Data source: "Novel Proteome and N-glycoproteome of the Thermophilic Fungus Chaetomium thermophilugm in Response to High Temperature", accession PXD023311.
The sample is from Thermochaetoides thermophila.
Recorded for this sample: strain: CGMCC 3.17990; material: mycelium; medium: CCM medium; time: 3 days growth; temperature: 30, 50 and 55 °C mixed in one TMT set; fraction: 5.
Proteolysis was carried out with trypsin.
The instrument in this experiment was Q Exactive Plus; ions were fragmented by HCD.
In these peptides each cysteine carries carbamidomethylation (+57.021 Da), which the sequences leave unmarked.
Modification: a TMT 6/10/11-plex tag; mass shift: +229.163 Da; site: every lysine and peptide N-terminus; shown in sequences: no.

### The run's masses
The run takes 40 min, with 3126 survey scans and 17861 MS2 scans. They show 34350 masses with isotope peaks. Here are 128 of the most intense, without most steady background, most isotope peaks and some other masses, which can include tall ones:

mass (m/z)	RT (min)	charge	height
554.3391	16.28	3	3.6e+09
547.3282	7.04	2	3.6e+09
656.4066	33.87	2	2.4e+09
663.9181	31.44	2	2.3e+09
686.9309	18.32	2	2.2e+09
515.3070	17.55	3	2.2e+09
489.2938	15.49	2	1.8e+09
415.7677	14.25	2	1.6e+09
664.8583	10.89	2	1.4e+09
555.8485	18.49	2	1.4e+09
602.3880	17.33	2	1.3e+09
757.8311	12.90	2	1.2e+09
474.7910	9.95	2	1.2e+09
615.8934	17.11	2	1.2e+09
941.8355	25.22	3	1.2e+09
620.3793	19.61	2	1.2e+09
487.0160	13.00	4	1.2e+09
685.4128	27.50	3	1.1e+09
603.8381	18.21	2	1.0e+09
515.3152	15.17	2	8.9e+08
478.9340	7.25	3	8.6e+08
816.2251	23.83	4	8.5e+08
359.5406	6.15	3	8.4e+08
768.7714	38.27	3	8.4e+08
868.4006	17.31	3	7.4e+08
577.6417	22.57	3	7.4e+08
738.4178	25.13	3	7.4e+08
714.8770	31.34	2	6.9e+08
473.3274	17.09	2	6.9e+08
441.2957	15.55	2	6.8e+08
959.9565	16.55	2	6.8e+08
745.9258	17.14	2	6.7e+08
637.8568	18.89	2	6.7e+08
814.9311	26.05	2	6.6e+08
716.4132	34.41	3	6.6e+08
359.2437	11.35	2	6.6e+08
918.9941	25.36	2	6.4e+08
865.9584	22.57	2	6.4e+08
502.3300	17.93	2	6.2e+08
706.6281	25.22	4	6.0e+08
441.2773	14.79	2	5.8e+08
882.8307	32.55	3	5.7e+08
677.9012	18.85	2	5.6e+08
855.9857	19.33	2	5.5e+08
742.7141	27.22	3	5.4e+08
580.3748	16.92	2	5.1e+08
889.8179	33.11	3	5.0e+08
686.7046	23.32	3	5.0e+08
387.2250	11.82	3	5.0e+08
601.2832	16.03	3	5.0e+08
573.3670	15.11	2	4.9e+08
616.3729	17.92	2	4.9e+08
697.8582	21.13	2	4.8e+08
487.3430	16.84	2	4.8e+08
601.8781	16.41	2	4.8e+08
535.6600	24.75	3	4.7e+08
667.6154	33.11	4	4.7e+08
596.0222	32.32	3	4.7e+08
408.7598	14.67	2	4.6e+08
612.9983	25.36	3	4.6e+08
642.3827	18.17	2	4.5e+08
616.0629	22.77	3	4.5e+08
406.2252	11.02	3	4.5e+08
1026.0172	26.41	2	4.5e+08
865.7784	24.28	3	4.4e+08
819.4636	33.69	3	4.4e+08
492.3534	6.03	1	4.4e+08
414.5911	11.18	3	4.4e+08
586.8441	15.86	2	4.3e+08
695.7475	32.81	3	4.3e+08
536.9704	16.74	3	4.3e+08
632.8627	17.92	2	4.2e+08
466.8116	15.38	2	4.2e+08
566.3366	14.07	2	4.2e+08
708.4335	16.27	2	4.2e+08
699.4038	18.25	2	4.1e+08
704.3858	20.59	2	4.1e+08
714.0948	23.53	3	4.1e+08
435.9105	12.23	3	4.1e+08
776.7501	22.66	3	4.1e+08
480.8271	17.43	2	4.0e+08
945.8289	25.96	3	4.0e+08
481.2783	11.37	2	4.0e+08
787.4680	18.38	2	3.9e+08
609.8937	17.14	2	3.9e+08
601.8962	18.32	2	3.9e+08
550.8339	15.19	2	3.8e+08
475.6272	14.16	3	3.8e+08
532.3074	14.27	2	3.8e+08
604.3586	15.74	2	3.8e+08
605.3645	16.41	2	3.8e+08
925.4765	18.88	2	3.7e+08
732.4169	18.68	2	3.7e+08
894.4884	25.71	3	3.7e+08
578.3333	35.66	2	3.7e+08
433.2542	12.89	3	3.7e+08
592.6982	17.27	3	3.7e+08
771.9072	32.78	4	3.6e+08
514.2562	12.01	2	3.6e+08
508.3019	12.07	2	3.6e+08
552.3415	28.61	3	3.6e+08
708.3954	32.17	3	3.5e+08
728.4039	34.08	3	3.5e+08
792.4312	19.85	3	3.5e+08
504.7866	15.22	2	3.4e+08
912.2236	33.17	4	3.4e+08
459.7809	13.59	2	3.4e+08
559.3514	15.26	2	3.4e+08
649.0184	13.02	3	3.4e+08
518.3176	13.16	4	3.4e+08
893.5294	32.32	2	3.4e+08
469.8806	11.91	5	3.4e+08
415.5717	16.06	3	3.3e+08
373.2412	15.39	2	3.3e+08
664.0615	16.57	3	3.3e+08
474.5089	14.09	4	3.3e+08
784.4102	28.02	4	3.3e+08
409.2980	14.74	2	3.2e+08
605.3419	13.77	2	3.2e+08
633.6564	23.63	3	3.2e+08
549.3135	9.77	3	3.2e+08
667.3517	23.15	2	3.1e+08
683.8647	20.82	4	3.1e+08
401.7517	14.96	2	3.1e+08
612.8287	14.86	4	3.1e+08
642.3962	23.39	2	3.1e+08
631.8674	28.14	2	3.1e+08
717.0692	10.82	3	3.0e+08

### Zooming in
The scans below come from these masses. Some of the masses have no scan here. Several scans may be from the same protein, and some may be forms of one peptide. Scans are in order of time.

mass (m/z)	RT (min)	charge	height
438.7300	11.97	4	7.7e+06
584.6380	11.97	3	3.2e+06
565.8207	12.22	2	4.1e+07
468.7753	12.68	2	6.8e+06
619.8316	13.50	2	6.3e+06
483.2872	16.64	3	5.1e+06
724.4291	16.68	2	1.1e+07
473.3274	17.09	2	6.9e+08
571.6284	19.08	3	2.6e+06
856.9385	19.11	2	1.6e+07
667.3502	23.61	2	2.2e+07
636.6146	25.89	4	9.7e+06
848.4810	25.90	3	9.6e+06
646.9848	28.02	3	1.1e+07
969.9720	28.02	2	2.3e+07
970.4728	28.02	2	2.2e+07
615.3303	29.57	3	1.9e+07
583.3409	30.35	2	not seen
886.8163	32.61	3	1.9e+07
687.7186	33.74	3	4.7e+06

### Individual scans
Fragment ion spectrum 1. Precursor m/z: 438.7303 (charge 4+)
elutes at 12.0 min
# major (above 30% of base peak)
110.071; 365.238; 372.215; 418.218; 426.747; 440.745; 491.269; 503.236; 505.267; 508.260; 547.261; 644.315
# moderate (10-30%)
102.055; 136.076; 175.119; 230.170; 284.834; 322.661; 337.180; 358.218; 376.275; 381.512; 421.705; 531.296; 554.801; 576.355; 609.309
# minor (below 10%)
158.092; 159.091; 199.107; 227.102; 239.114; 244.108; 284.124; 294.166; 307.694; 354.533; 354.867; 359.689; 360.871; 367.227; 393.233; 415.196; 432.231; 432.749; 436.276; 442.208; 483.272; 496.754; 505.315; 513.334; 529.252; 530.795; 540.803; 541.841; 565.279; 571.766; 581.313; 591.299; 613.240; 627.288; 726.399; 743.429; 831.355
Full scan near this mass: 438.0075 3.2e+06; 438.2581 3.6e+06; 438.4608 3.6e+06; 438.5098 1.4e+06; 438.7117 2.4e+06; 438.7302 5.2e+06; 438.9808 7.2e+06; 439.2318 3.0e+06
What each peak is:
  175.12 y1 +R
  418.22 y3 +GW
  547.26 y4 +E
  644.32 y5 +P
  322.66 y5^2+
  307.69 b3^2+ +RVE
  743.43 b4 +E
  372.22 b4^2+
  440.75 b5^2+ +H
  294.17 b5^3+
  505.27 b6^2+ +E
  337.18 b6^3+
  554.80 b7^2+ +V
  158.09 y1-NH3
  529.25 y4-H2O
  627.29 y5-NH3
  726.40 b4-NH3
  432.23 b5-NH3^2+
  496.75 b6-NH3^2+
  199.11 int. PE-CO
  227.10 int. PE
  244.11 int. GW
  284.12 int. PEG
  102.06 E immonium
  110.07 H immonium
  159.09 W immonium
  230.17 intact tag
Rank 1: RVEEHEVPEGWR
Est. probability: 0.99

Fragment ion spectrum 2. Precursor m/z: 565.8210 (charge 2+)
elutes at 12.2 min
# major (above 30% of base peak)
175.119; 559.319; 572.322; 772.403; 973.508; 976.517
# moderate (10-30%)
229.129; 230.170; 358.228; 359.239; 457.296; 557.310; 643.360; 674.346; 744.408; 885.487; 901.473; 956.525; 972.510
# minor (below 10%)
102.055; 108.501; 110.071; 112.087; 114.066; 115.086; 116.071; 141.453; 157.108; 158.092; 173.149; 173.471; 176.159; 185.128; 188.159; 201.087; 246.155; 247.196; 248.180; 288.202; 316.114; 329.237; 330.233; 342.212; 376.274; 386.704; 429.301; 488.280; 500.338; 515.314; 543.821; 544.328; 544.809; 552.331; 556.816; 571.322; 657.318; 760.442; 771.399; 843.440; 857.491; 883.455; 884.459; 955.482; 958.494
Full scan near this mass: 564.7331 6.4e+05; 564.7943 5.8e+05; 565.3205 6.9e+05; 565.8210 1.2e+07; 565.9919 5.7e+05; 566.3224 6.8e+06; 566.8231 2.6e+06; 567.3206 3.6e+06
What each peak is:
  175.12 y1 +R
  246.16 y2 +A
  359.24 y3 +I
  488.28 y4 +E
  559.32 y5 +A
  674.35 y6 +D
  358.23 b1 +Q
  457.30 b2 +V
  572.32 b3 +D
  643.36 b4 +A
  772.40 b5 +E
  885.49 b6 +I
  956.53 b7 +A
  157.11 y1-H2O
  158.09 y1-NH3
  229.13 y2-NH3
  342.21 y3-NH3
  657.32 y6-NH3
  330.23 a1
  429.30 a2
  544.33 a3
  744.41 a5
  857.49 a6
  556.82 precursor-H2O^2+
  557.31 precursor-NH3^2+
  185.13 int. IA
  201.09 int. AE
  316.11 int. DAE
  102.06 E immonium
  112.09 R-NH3 immonium
  230.17 intact tag
Rank 1: QVDAEIAR
Est. probability: 0.99

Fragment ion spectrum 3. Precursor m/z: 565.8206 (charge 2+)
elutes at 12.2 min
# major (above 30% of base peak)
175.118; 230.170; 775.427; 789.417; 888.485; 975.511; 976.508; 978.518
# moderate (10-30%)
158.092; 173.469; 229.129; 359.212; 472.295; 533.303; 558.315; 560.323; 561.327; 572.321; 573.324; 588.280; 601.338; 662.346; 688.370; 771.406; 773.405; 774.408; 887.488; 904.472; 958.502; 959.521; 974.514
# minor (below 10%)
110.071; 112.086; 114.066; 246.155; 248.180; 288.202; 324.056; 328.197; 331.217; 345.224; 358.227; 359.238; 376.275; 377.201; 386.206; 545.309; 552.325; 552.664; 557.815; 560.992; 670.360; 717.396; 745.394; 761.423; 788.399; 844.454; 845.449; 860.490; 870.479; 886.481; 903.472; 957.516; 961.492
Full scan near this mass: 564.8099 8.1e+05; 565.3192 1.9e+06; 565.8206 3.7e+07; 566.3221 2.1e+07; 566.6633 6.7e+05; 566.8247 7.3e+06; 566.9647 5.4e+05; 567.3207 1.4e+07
Same precursor as scan 2 and at about the same time. Shared peaks include that scan's b1, b3, y1, y2 and y3.
What each peak is:
  175.12 y1 +R
  246.16 y2 +A
  359.24 y3 +I
  773.41 y7
  358.23 b1 +Q
  572.32 b3 +VD
  158.09 y1-NH3
  229.13 y2-NH3
  112.09 R-NH3 immonium
  230.17 intact tag
Rank 1: QVDAEIAR
Est. probability: 0.95

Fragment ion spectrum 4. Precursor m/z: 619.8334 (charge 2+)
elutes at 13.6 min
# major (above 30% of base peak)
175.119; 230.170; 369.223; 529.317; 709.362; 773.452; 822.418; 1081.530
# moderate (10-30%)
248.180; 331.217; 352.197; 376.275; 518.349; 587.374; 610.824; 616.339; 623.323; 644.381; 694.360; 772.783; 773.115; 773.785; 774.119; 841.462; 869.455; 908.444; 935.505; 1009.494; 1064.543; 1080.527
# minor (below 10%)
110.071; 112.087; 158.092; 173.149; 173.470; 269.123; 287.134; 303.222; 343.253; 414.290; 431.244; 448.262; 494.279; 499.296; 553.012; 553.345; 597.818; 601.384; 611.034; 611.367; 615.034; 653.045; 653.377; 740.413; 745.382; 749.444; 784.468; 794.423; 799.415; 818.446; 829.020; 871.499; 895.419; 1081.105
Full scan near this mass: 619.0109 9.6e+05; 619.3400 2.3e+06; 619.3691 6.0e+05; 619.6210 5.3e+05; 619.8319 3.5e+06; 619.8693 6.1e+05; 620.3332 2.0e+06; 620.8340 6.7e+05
What each peak is:
  175.12 y1 +R
  616.34 y5
  745.38 y6 +E
  908.44 y7 +Y
  331.22 b1 +T
  494.28 b2 +Y
  623.32 b3 +E
  694.36 b4 +A
  822.42 b5 +Q
  935.51 b6 +L
  1064.54 b7 +E
  158.09 y1-NH3
  287.13 y2-NH3
  303.22 a1
  794.42 a5
  610.82 precursor-H2O^2+
  112.09 R-NH3 immonium
  230.17 intact tag
Rank 1: TYEAQLER
Est. probability: 0.99

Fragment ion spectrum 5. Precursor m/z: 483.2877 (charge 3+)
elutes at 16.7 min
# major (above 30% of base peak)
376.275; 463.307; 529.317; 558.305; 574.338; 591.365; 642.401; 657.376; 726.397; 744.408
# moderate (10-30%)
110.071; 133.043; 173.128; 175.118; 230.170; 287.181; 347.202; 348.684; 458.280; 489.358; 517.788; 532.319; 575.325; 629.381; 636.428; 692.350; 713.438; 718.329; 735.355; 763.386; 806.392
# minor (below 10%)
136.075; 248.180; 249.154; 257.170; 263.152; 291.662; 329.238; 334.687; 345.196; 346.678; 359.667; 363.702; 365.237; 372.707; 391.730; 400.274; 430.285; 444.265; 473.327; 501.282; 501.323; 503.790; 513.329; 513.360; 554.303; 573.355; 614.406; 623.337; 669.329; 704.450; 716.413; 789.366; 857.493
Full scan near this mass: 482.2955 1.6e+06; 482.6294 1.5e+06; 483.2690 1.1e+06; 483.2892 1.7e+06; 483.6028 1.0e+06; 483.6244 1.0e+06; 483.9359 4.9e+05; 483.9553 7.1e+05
What each peak is:
  376.28 y1 +K
  463.31 y2 +S
  591.37 y3 +Q
  704.45 y4 +L
  329.24 b1 +V
  444.27 b2 +D
  501.28 b3 +G
  558.31 b4 +G
  657.38 b5 +V
  744.41 b6 +S
  857.49 b7 +L
  573.36 y3-H2O
  574.34 y3-NH3
  287.18 y3-H2O^2+
  726.40 b6-H2O
  629.38 a5
  716.41 a6
  230.17 intact tag
Rank 1: VDGGVSLQSK
Est. probability: 0.99

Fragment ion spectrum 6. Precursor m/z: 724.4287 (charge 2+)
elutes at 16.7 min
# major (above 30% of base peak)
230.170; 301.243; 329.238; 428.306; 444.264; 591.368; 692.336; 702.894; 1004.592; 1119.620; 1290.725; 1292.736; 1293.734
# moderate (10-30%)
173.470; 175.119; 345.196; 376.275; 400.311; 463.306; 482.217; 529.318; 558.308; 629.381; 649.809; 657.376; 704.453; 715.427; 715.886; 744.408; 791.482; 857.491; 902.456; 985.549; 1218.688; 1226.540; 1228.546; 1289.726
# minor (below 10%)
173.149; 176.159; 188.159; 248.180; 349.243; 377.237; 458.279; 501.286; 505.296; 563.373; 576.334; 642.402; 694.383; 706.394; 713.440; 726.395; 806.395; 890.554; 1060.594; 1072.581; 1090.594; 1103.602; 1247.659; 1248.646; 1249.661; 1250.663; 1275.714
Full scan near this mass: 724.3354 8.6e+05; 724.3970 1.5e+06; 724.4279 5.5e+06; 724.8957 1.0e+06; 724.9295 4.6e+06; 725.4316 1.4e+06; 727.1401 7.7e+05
The same neutral mass as scan 5, at another charge and at about the same time. Recurring here: scan 5's b4, b5, b6, b7, y1, y2, y3 and y4.
What each peak is:
  376.28 y1 +K
  463.31 y2 +S
  591.37 y3 +Q
  704.45 y4 +L
  791.48 y5 +S
  890.55 y6 +V
  1004.59 y8 +GG
  1119.62 y9 +D
  329.24 b1 +V
  444.26 b2 +D
  501.29 b3 +G
  558.31 b4 +G
  657.38 b5 +V
  744.41 b6 +S
  857.49 b7 +L
  985.55 b8 +Q
  1072.58 b9 +S
  726.40 b6-H2O
  301.24 a1
  629.38 a5
  715.43 precursor-H2O^2+
  230.17 intact tag
Rank 1: VDGGVSLQSK
Est. probability: 0.99

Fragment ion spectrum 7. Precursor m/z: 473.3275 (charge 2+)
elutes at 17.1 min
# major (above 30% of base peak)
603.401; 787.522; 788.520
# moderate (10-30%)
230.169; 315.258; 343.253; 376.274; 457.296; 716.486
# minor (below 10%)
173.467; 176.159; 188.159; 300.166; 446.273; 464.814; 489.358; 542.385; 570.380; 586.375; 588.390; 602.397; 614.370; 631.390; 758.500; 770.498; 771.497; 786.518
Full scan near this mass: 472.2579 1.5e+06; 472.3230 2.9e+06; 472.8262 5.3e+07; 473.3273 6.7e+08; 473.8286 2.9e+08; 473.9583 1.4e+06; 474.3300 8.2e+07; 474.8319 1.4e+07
What each peak is: -
Rank 1: no confident match

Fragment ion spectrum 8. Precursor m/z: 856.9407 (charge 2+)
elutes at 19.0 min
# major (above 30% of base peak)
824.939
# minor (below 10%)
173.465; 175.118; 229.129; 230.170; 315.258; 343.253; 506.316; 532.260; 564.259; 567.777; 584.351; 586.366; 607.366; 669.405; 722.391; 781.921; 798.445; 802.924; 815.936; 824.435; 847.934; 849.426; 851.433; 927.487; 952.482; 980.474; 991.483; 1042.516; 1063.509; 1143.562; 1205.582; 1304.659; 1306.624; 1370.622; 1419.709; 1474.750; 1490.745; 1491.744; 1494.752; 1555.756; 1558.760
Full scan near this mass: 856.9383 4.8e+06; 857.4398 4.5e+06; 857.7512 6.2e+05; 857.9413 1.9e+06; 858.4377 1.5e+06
What each peak is:
  175.12 y1 +R
  586.37 y6
  991.48 y9 +EEM[Oxidation]
  1370.62 y12 +YTD
  343.25 b1 +I
  506.32 b2 +Y
  607.37 b3 +T
  722.39 b4 +D
  851.43 b5 +E
  980.47 b6 +E
  229.13 y2-NH3
  669.41 y7-CH4SO
  798.45 y8-CH4SO
  927.49 y9-CH4SO
  1042.52 y10-CH4SO
  1143.56 y11-CH4SO
  1306.62 y12-CH4SO
  1063.51 b7-CH4SO
  1205.58 b9-CH4SO
  1304.66 b10-CH4SO
  1474.75 b12-CH4SO
  315.26 a1
  952.48 a6
  824.94 precursor-CH4SO^2+
  847.93 precursor-H2O^2+
  230.17 intact tag
Rank 1: IYTDEEM[Oxidation]AAVVAR
Est. probability: 0.99

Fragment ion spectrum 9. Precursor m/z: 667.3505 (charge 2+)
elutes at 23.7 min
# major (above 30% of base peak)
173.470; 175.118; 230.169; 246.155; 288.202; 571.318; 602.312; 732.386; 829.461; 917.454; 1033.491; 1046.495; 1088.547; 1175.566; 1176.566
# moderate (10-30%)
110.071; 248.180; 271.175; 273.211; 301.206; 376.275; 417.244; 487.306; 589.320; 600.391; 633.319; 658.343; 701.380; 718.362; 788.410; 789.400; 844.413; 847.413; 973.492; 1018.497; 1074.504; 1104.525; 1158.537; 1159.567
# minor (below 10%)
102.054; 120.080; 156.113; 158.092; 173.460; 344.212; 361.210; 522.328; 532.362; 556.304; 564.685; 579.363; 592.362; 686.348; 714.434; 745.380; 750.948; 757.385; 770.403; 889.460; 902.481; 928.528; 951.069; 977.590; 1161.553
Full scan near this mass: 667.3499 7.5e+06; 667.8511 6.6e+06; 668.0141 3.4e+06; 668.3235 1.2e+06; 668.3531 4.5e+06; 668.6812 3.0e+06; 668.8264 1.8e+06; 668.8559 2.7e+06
What each peak is:
  175.12 y1 +R
  288.20 y2 +L
  417.24 y3 +E
  633.32 y5 +SE
  732.39 y6 +V
  847.41 y7 +D
  1033.49 y8 +W
  301.21 b1 +A
  602.31 b3 +WD
  701.38 b4 +V
  788.41 b5 +S
  917.45 b6 +E
  1046.50 b7 +E
  158.09 y1-NH3
  271.18 y2-NH3
  770.40 b5-H2O
  273.21 a1
  889.46 a6
  1018.50 a7
  658.34 precursor-H2O^2+
  102.05 E immonium
  230.17 intact tag
Rank 1: AWDVSEELR
Est. probability: 0.99

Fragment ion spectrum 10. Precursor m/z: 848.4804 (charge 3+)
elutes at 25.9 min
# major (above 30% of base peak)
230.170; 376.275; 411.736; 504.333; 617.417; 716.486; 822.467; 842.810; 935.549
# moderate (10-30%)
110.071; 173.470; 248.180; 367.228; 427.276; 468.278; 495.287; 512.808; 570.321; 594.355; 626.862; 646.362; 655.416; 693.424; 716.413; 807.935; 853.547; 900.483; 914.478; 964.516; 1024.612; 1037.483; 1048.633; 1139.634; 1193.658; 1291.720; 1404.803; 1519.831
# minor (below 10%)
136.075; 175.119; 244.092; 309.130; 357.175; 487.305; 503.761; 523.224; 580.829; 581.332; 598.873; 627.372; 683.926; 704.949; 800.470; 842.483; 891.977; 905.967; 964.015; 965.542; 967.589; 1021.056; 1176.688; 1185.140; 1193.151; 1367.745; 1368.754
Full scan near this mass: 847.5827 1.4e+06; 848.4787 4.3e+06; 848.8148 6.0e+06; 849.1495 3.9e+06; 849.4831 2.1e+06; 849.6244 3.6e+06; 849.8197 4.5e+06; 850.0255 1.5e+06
What each peak is:
  376.28 y1 +K
  504.33 y2 +Q
  617.42 y3 +I
  716.49 y4 +V
  853.55 y5 +H
  427.28 y5^2+
  967.59 y6 +N
  1024.61 y7 +G
  512.81 y7^2+
  1139.63 y8 +N[Deamidated]
  570.32 y8^2+
  626.86 y9^2+ +L
  1367.75 y10 +D
  367.23 b1 +H
  495.29 b2 +Q
  594.36 b3 +V
  693.42 b4 +V
  822.47 b5 +E
  411.74 b5^2+
  935.55 b6 +L
  468.28 b6^2+
  1048.63 b7 +I
  1176.69 b8 +Q
  1291.72 b9 +D
  646.36 b9^2+
  1404.80 b10 +L
  1519.83 b11 +N[Deamidated]
  914.48 b14^2+ +GNH
  964.02 b15^2+ +V
  487.31 y2-NH3
  905.97 b14-NH3^2+
  842.48 precursor-H2O^3+
  842.81 precursor-NH3^3+
  244.09 int. QD
  309.13 int. GNH
  357.18 int. IQD
  110.07 H immonium
  230.17 intact tag
  964.52 b15^2+ isotope
  1368.75 y10 isotope
Rank 1: HQVVELIQDLN[Deamidated]GNHVIQK
Est. probability: 0.99

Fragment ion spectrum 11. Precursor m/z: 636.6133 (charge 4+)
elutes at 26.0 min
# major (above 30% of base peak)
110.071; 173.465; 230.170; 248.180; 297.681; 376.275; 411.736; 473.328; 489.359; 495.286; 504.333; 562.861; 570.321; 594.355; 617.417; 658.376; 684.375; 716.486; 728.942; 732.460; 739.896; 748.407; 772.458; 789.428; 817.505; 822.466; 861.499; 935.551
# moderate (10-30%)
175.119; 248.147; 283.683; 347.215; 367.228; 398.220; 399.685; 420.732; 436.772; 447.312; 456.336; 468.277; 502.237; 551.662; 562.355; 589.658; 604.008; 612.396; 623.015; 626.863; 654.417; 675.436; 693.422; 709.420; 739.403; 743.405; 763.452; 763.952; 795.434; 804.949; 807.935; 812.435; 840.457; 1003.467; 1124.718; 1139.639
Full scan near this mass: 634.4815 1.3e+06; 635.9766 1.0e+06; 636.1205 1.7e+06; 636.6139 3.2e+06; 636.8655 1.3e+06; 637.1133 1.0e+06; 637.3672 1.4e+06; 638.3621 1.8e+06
Same neutral mass as scan 10, in a different charge state and at about the same time. Recurring here: scan 10's b6^2+, y1, y2, y3, y4, y8, y8^2+ and y9^2+.
What each peak is:
  376.28 y1 +K
  504.33 y2 +Q
  617.42 y3 +I
  716.49 y4 +V
  1139.64 y8
  570.32 y8^2+
  626.86 y9^2+ +L
  684.38 y10^2+ +D
  748.41 y11^2+ +Q
  804.95 y12^2+ +I
  367.23 b1 +H
  495.29 b2 +Q
  248.15 b2^2+
  594.36 b3 +V
  297.68 b3^2+
  693.42 b4 +V
  347.22 b4^2+
  822.47 b5 +E
  411.74 b5^2+
  935.55 b6 +L
  468.28 b6^2+
  739.40 y11-H2O^2+
  739.90 y11-NH3^2+
  110.07 H immonium
  230.17 intact tag
Rank 1: HQVVELIQDLN[Deamidated]GNHVIQK
Est. probability: 0.75
Runners-up: HQVVELIQDLNGN[Deamidated]HVIQK (0.20)

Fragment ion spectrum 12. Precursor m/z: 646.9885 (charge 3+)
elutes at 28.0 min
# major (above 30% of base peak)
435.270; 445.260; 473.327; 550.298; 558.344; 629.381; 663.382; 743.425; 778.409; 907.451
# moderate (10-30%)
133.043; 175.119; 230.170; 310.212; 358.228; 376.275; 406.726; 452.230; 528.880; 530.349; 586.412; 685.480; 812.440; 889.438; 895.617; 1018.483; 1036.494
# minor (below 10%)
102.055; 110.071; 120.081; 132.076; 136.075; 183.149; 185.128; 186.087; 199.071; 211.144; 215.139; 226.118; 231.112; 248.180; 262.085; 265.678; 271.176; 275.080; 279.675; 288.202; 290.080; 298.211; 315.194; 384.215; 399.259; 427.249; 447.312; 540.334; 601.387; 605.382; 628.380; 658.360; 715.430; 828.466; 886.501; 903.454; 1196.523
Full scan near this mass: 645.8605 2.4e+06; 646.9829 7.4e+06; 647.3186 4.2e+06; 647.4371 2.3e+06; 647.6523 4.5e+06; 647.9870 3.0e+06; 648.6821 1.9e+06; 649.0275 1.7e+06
What each peak is:
  175.12 y1 +R
  288.20 y2 +L
  435.27 y3 +F
  550.30 y4 +D
  663.38 y5 +L
  778.41 y6 +D
  907.45 y7 +E
  1036.49 y8 +E
  1196.52 y9 +C
  358.23 b1 +Q
  445.26 b2 +S
  558.34 b3 +L
  629.38 b4 +A
  743.43 b5 +N
  903.45 b6 +C
  271.18 y2-NH3
  889.44 y7-H2O
  1018.48 y8-H2O
  427.25 b2-H2O
  540.33 b3-H2O
  530.35 a3
  601.39 a4
  715.43 a5
  185.13 int. LA
  186.09 int. AN
  262.09 int. CE-CO
  275.08 int. NC
  290.08 int. CE
  102.06 E immonium
  120.08 F immonium
  133.04 C(cam) immonium
  230.17 intact tag
Rank 1: QSLANCEEDLDFLR
Est. probability: 0.90

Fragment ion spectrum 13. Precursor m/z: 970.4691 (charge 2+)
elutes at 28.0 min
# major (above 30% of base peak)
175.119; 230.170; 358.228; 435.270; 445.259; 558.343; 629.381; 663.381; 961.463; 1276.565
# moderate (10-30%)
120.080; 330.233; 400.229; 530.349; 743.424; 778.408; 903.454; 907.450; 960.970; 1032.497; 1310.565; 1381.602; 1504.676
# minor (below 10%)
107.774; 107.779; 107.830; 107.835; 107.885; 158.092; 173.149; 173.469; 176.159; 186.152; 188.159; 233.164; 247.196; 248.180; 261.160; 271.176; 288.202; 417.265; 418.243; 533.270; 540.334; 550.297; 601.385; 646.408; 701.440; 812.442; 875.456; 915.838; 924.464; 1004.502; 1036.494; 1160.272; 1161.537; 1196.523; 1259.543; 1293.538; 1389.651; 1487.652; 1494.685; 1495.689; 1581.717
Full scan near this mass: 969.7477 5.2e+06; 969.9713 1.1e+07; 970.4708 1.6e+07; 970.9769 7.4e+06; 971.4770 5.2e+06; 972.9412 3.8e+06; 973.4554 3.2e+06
What each peak is:
  175.12 y1 +R
  288.20 y2 +L
  435.27 y3 +F
  550.30 y4 +D
  663.38 y5 +L
  778.41 y6 +D
  907.45 y7 +E
  1036.49 y8 +E
  1196.52 y9 +C
  1310.57 y10 +N
  1381.60 y11 +A
  1494.69 y12 +L
  1581.72 y13 +S
  358.23 b1 +Q
  445.26 b2 +S
  558.34 b3 +L
  629.38 b4 +A
  743.42 b5 +N
  903.45 b6 +C
  1032.50 b7 +E
  1161.54 b8 +E
  1276.57 b9 +D
  1389.65 b10 +L
  1504.68 b11 +D
  158.09 y1-NH3
  271.18 y2-NH3
  418.24 y3-NH3
  533.27 y4-NH3
  1293.54 y10-NH3
  540.33 b3-H2O
  1259.54 b9-NH3
  1487.65 b11-NH3
  330.23 a1
  417.27 a2
  530.35 a3
  601.39 a4
  875.46 a6
  1004.50 a7
  960.97 precursor-H2O^2+
  961.46 precursor-NH3^2+
  233.16 int. FL-CO
  261.16 int. FL
  120.08 F immonium
  230.17 intact tag
  1495.69 y12 isotope
Rank 1: QSLANCEEDLDFLR picked at isotope +1
Est. probability: 0.90

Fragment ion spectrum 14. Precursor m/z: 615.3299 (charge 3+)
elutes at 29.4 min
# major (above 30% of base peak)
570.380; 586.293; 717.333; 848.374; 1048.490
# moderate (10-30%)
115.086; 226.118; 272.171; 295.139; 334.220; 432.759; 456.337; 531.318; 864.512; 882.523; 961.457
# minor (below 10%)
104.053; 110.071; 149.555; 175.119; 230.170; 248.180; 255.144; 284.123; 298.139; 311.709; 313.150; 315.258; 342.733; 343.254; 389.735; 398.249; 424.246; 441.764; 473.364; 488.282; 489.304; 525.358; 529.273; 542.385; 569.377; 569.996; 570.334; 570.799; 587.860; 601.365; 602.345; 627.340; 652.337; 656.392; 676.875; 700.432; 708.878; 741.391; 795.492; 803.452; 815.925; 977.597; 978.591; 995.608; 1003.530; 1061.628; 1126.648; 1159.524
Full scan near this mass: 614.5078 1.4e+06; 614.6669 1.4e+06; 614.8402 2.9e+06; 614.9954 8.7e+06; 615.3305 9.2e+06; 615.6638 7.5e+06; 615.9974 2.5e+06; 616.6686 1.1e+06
What each peak is:
  175.12 y1 +R
  272.17 y2 +P
  529.27 y4 +QE
  586.29 y5 +G
  717.33 y6 +M
  848.37 y7 +M
  961.46 y8 +L
  1048.49 y9 +S
  343.25 b1 +L
  456.34 b2 +I
  570.38 b3 +N
  795.49 b5 +PQ
  882.52 b6 +S
  995.61 b7 +L
  1126.65 b8 +M
  255.14 y2-NH3
  1159.52 y10-NH3
  864.51 b6-H2O
  977.60 b7-H2O
  315.26 a1
  542.39 a3
  226.12 int. PQ
  295.14 int. PQS-H2O
  313.15 int. PQS
  104.05 M immonium
  230.17 intact tag
Rank 1: LINPQSLMMGQEPR picked at isotope +1
Est. probability: 0.99

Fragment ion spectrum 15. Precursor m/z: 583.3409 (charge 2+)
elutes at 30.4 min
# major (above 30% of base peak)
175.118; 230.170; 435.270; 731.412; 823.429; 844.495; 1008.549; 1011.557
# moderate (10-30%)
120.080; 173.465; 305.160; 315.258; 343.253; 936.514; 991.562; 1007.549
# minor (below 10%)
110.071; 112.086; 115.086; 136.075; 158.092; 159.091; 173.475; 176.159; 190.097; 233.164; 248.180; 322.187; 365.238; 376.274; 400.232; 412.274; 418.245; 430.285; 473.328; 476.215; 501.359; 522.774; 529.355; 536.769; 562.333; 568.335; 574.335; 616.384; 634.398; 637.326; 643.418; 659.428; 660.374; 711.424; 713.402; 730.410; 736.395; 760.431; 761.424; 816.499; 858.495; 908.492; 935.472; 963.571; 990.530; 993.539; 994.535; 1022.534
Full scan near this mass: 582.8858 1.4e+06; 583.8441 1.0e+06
What each peak is:
  175.12 y1 +R
  322.19 y2 +F
  435.27 y3 +L
  637.33 y5 +SD
  736.40 y6 +V
  823.43 y7 +S
  343.25 b1 +I
  430.29 b2 +S
  529.36 b3 +V
  616.38 b4 +S
  731.41 b5 +D
  844.50 b6 +L
  991.56 b7 +F
  158.09 y1-NH3
  305.16 y2-NH3
  418.25 y3-NH3
  412.27 b2-H2O
  713.40 b5-H2O
  315.26 a1
  501.36 a3
  816.50 a6
  963.57 a7
  574.34 precursor-H2O^2+
  112.09 R-NH3 immonium
  120.08 F immonium
  230.17 intact tag
Rank 1: ISVSDLFR
Est. probability: 0.99

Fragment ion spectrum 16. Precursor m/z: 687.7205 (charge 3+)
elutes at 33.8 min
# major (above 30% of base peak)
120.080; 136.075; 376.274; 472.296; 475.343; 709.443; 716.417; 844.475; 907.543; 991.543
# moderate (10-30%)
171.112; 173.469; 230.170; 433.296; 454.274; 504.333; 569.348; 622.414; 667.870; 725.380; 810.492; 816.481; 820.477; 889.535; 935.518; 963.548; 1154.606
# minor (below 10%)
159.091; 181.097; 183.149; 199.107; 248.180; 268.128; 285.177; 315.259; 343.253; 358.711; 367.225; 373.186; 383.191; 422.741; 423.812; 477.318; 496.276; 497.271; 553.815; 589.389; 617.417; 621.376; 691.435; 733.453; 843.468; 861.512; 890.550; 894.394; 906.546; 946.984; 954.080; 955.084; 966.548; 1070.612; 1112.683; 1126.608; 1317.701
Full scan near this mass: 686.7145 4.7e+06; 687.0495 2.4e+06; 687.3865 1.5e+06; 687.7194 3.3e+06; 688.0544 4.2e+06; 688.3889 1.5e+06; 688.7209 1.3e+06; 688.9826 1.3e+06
What each peak is:
  376.27 y1 +K
  475.34 y2 +V
  622.41 y3 +F
  709.44 y4 +S
  810.49 y5 +T
  907.54 y6 +P
  454.27 y6^2+
  1070.61 y7 +Y
  343.25 b1 +I
  472.30 b2 +E
  569.35 b3 +P
  716.42 b4 +F
  844.48 b5 +Q
  991.54 b6 +F
  1154.61 b7 +Y
  691.44 y4-H2O
  889.54 y6-H2O
  315.26 a1
  816.48 a5
  963.55 a6
  1126.61 a7
  171.11 int. PT-CO
  181.10 int. PT-H2O
  199.11 int. PT
  373.19 int. PFQ
  120.08 F immonium
  136.08 Y immonium
  230.17 intact tag
Rank 1: IEPFQFYPTSFVK
Est. probability: 0.99

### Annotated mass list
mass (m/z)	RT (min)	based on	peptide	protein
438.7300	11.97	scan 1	RVEEHEVPEGWR	Calcofluor white hypersensitive protein (G0S388)
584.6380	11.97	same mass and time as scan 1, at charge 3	RVEEHEVPEGWR	Calcofluor white hypersensitive protein (G0S388)
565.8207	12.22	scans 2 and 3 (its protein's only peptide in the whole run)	QVDAEIAR	DUF962 domain-containing protein (G0S095) (rests on one peptide)
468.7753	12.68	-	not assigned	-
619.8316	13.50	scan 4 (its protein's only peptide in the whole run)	TYEAQLER	Uncharacterized protein (G0SF73) (rests on one peptide)
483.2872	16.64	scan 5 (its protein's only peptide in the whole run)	VDGGVSLQSK	Reductase-like protein (G0SDF3) (rests on one peptide)
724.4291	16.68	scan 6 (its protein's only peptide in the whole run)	VDGGVSLQSK	Reductase-like protein (G0SDF3) (rests on one peptide)
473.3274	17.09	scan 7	not assigned	-
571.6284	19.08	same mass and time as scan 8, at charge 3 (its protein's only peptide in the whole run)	IYTDEEM[Oxidation]AAVVAR	Proteasome alpha-type subunits domain-containing protein (G0S8E5) (rests on one peptide)
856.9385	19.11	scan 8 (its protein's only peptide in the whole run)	IYTDEEM[Oxidation]AAVVAR	Proteasome alpha-type subunits domain-containing protein (G0S8E5) (rests on one peptide)
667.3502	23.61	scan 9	AWDVSEELR	Calcofluor white hypersensitive protein (G0S388)
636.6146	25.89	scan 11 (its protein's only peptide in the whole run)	HQVVELIQDLN[Deamidated]GNHVIQK (site uncertain)	Pumilio domain-containing protein (G0RZ87) (rests on one peptide)
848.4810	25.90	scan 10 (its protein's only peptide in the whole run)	HQVVELIQDLN[Deamidated]GNHVIQK	Pumilio domain-containing protein (G0RZ87) (rests on one peptide)
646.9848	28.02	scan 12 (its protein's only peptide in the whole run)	QSLANCEEDLDFLR	Prefoldin subunit 3 (G0S287) (rests on one peptide)
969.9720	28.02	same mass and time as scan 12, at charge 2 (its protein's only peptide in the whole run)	QSLANCEEDLDFLR	Prefoldin subunit 3 (G0S287) (rests on one peptide)
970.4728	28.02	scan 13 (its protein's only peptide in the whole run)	QSLANCEEDLDFLR picked at isotope +1	Prefoldin subunit 3 (G0S287) (rests on one peptide)
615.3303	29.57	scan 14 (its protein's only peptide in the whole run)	LINPQSLMMGQEPR picked at isotope +1	26S proteasome regulatory subunit rpn11-like protein (G0SC18) (rests on one peptide)
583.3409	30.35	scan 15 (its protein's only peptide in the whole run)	ISVSDLFR	M7G(5')pppn diphosphatase-like protein (G0SH67) (rests on one peptide)
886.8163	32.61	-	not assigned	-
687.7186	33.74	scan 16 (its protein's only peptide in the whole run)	IEPFQFYPTSFVK	Uncharacterized protein (G0SBP4) (rests on one peptide)

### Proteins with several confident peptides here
- Scans 1 and 9: 2 peptides of Calcofluor white hypersensitive protein (CTHT_0020100, G0S388, Chaetomium thermophilum). These scans cover residues 915-923 and 926-937 of its 963 residues.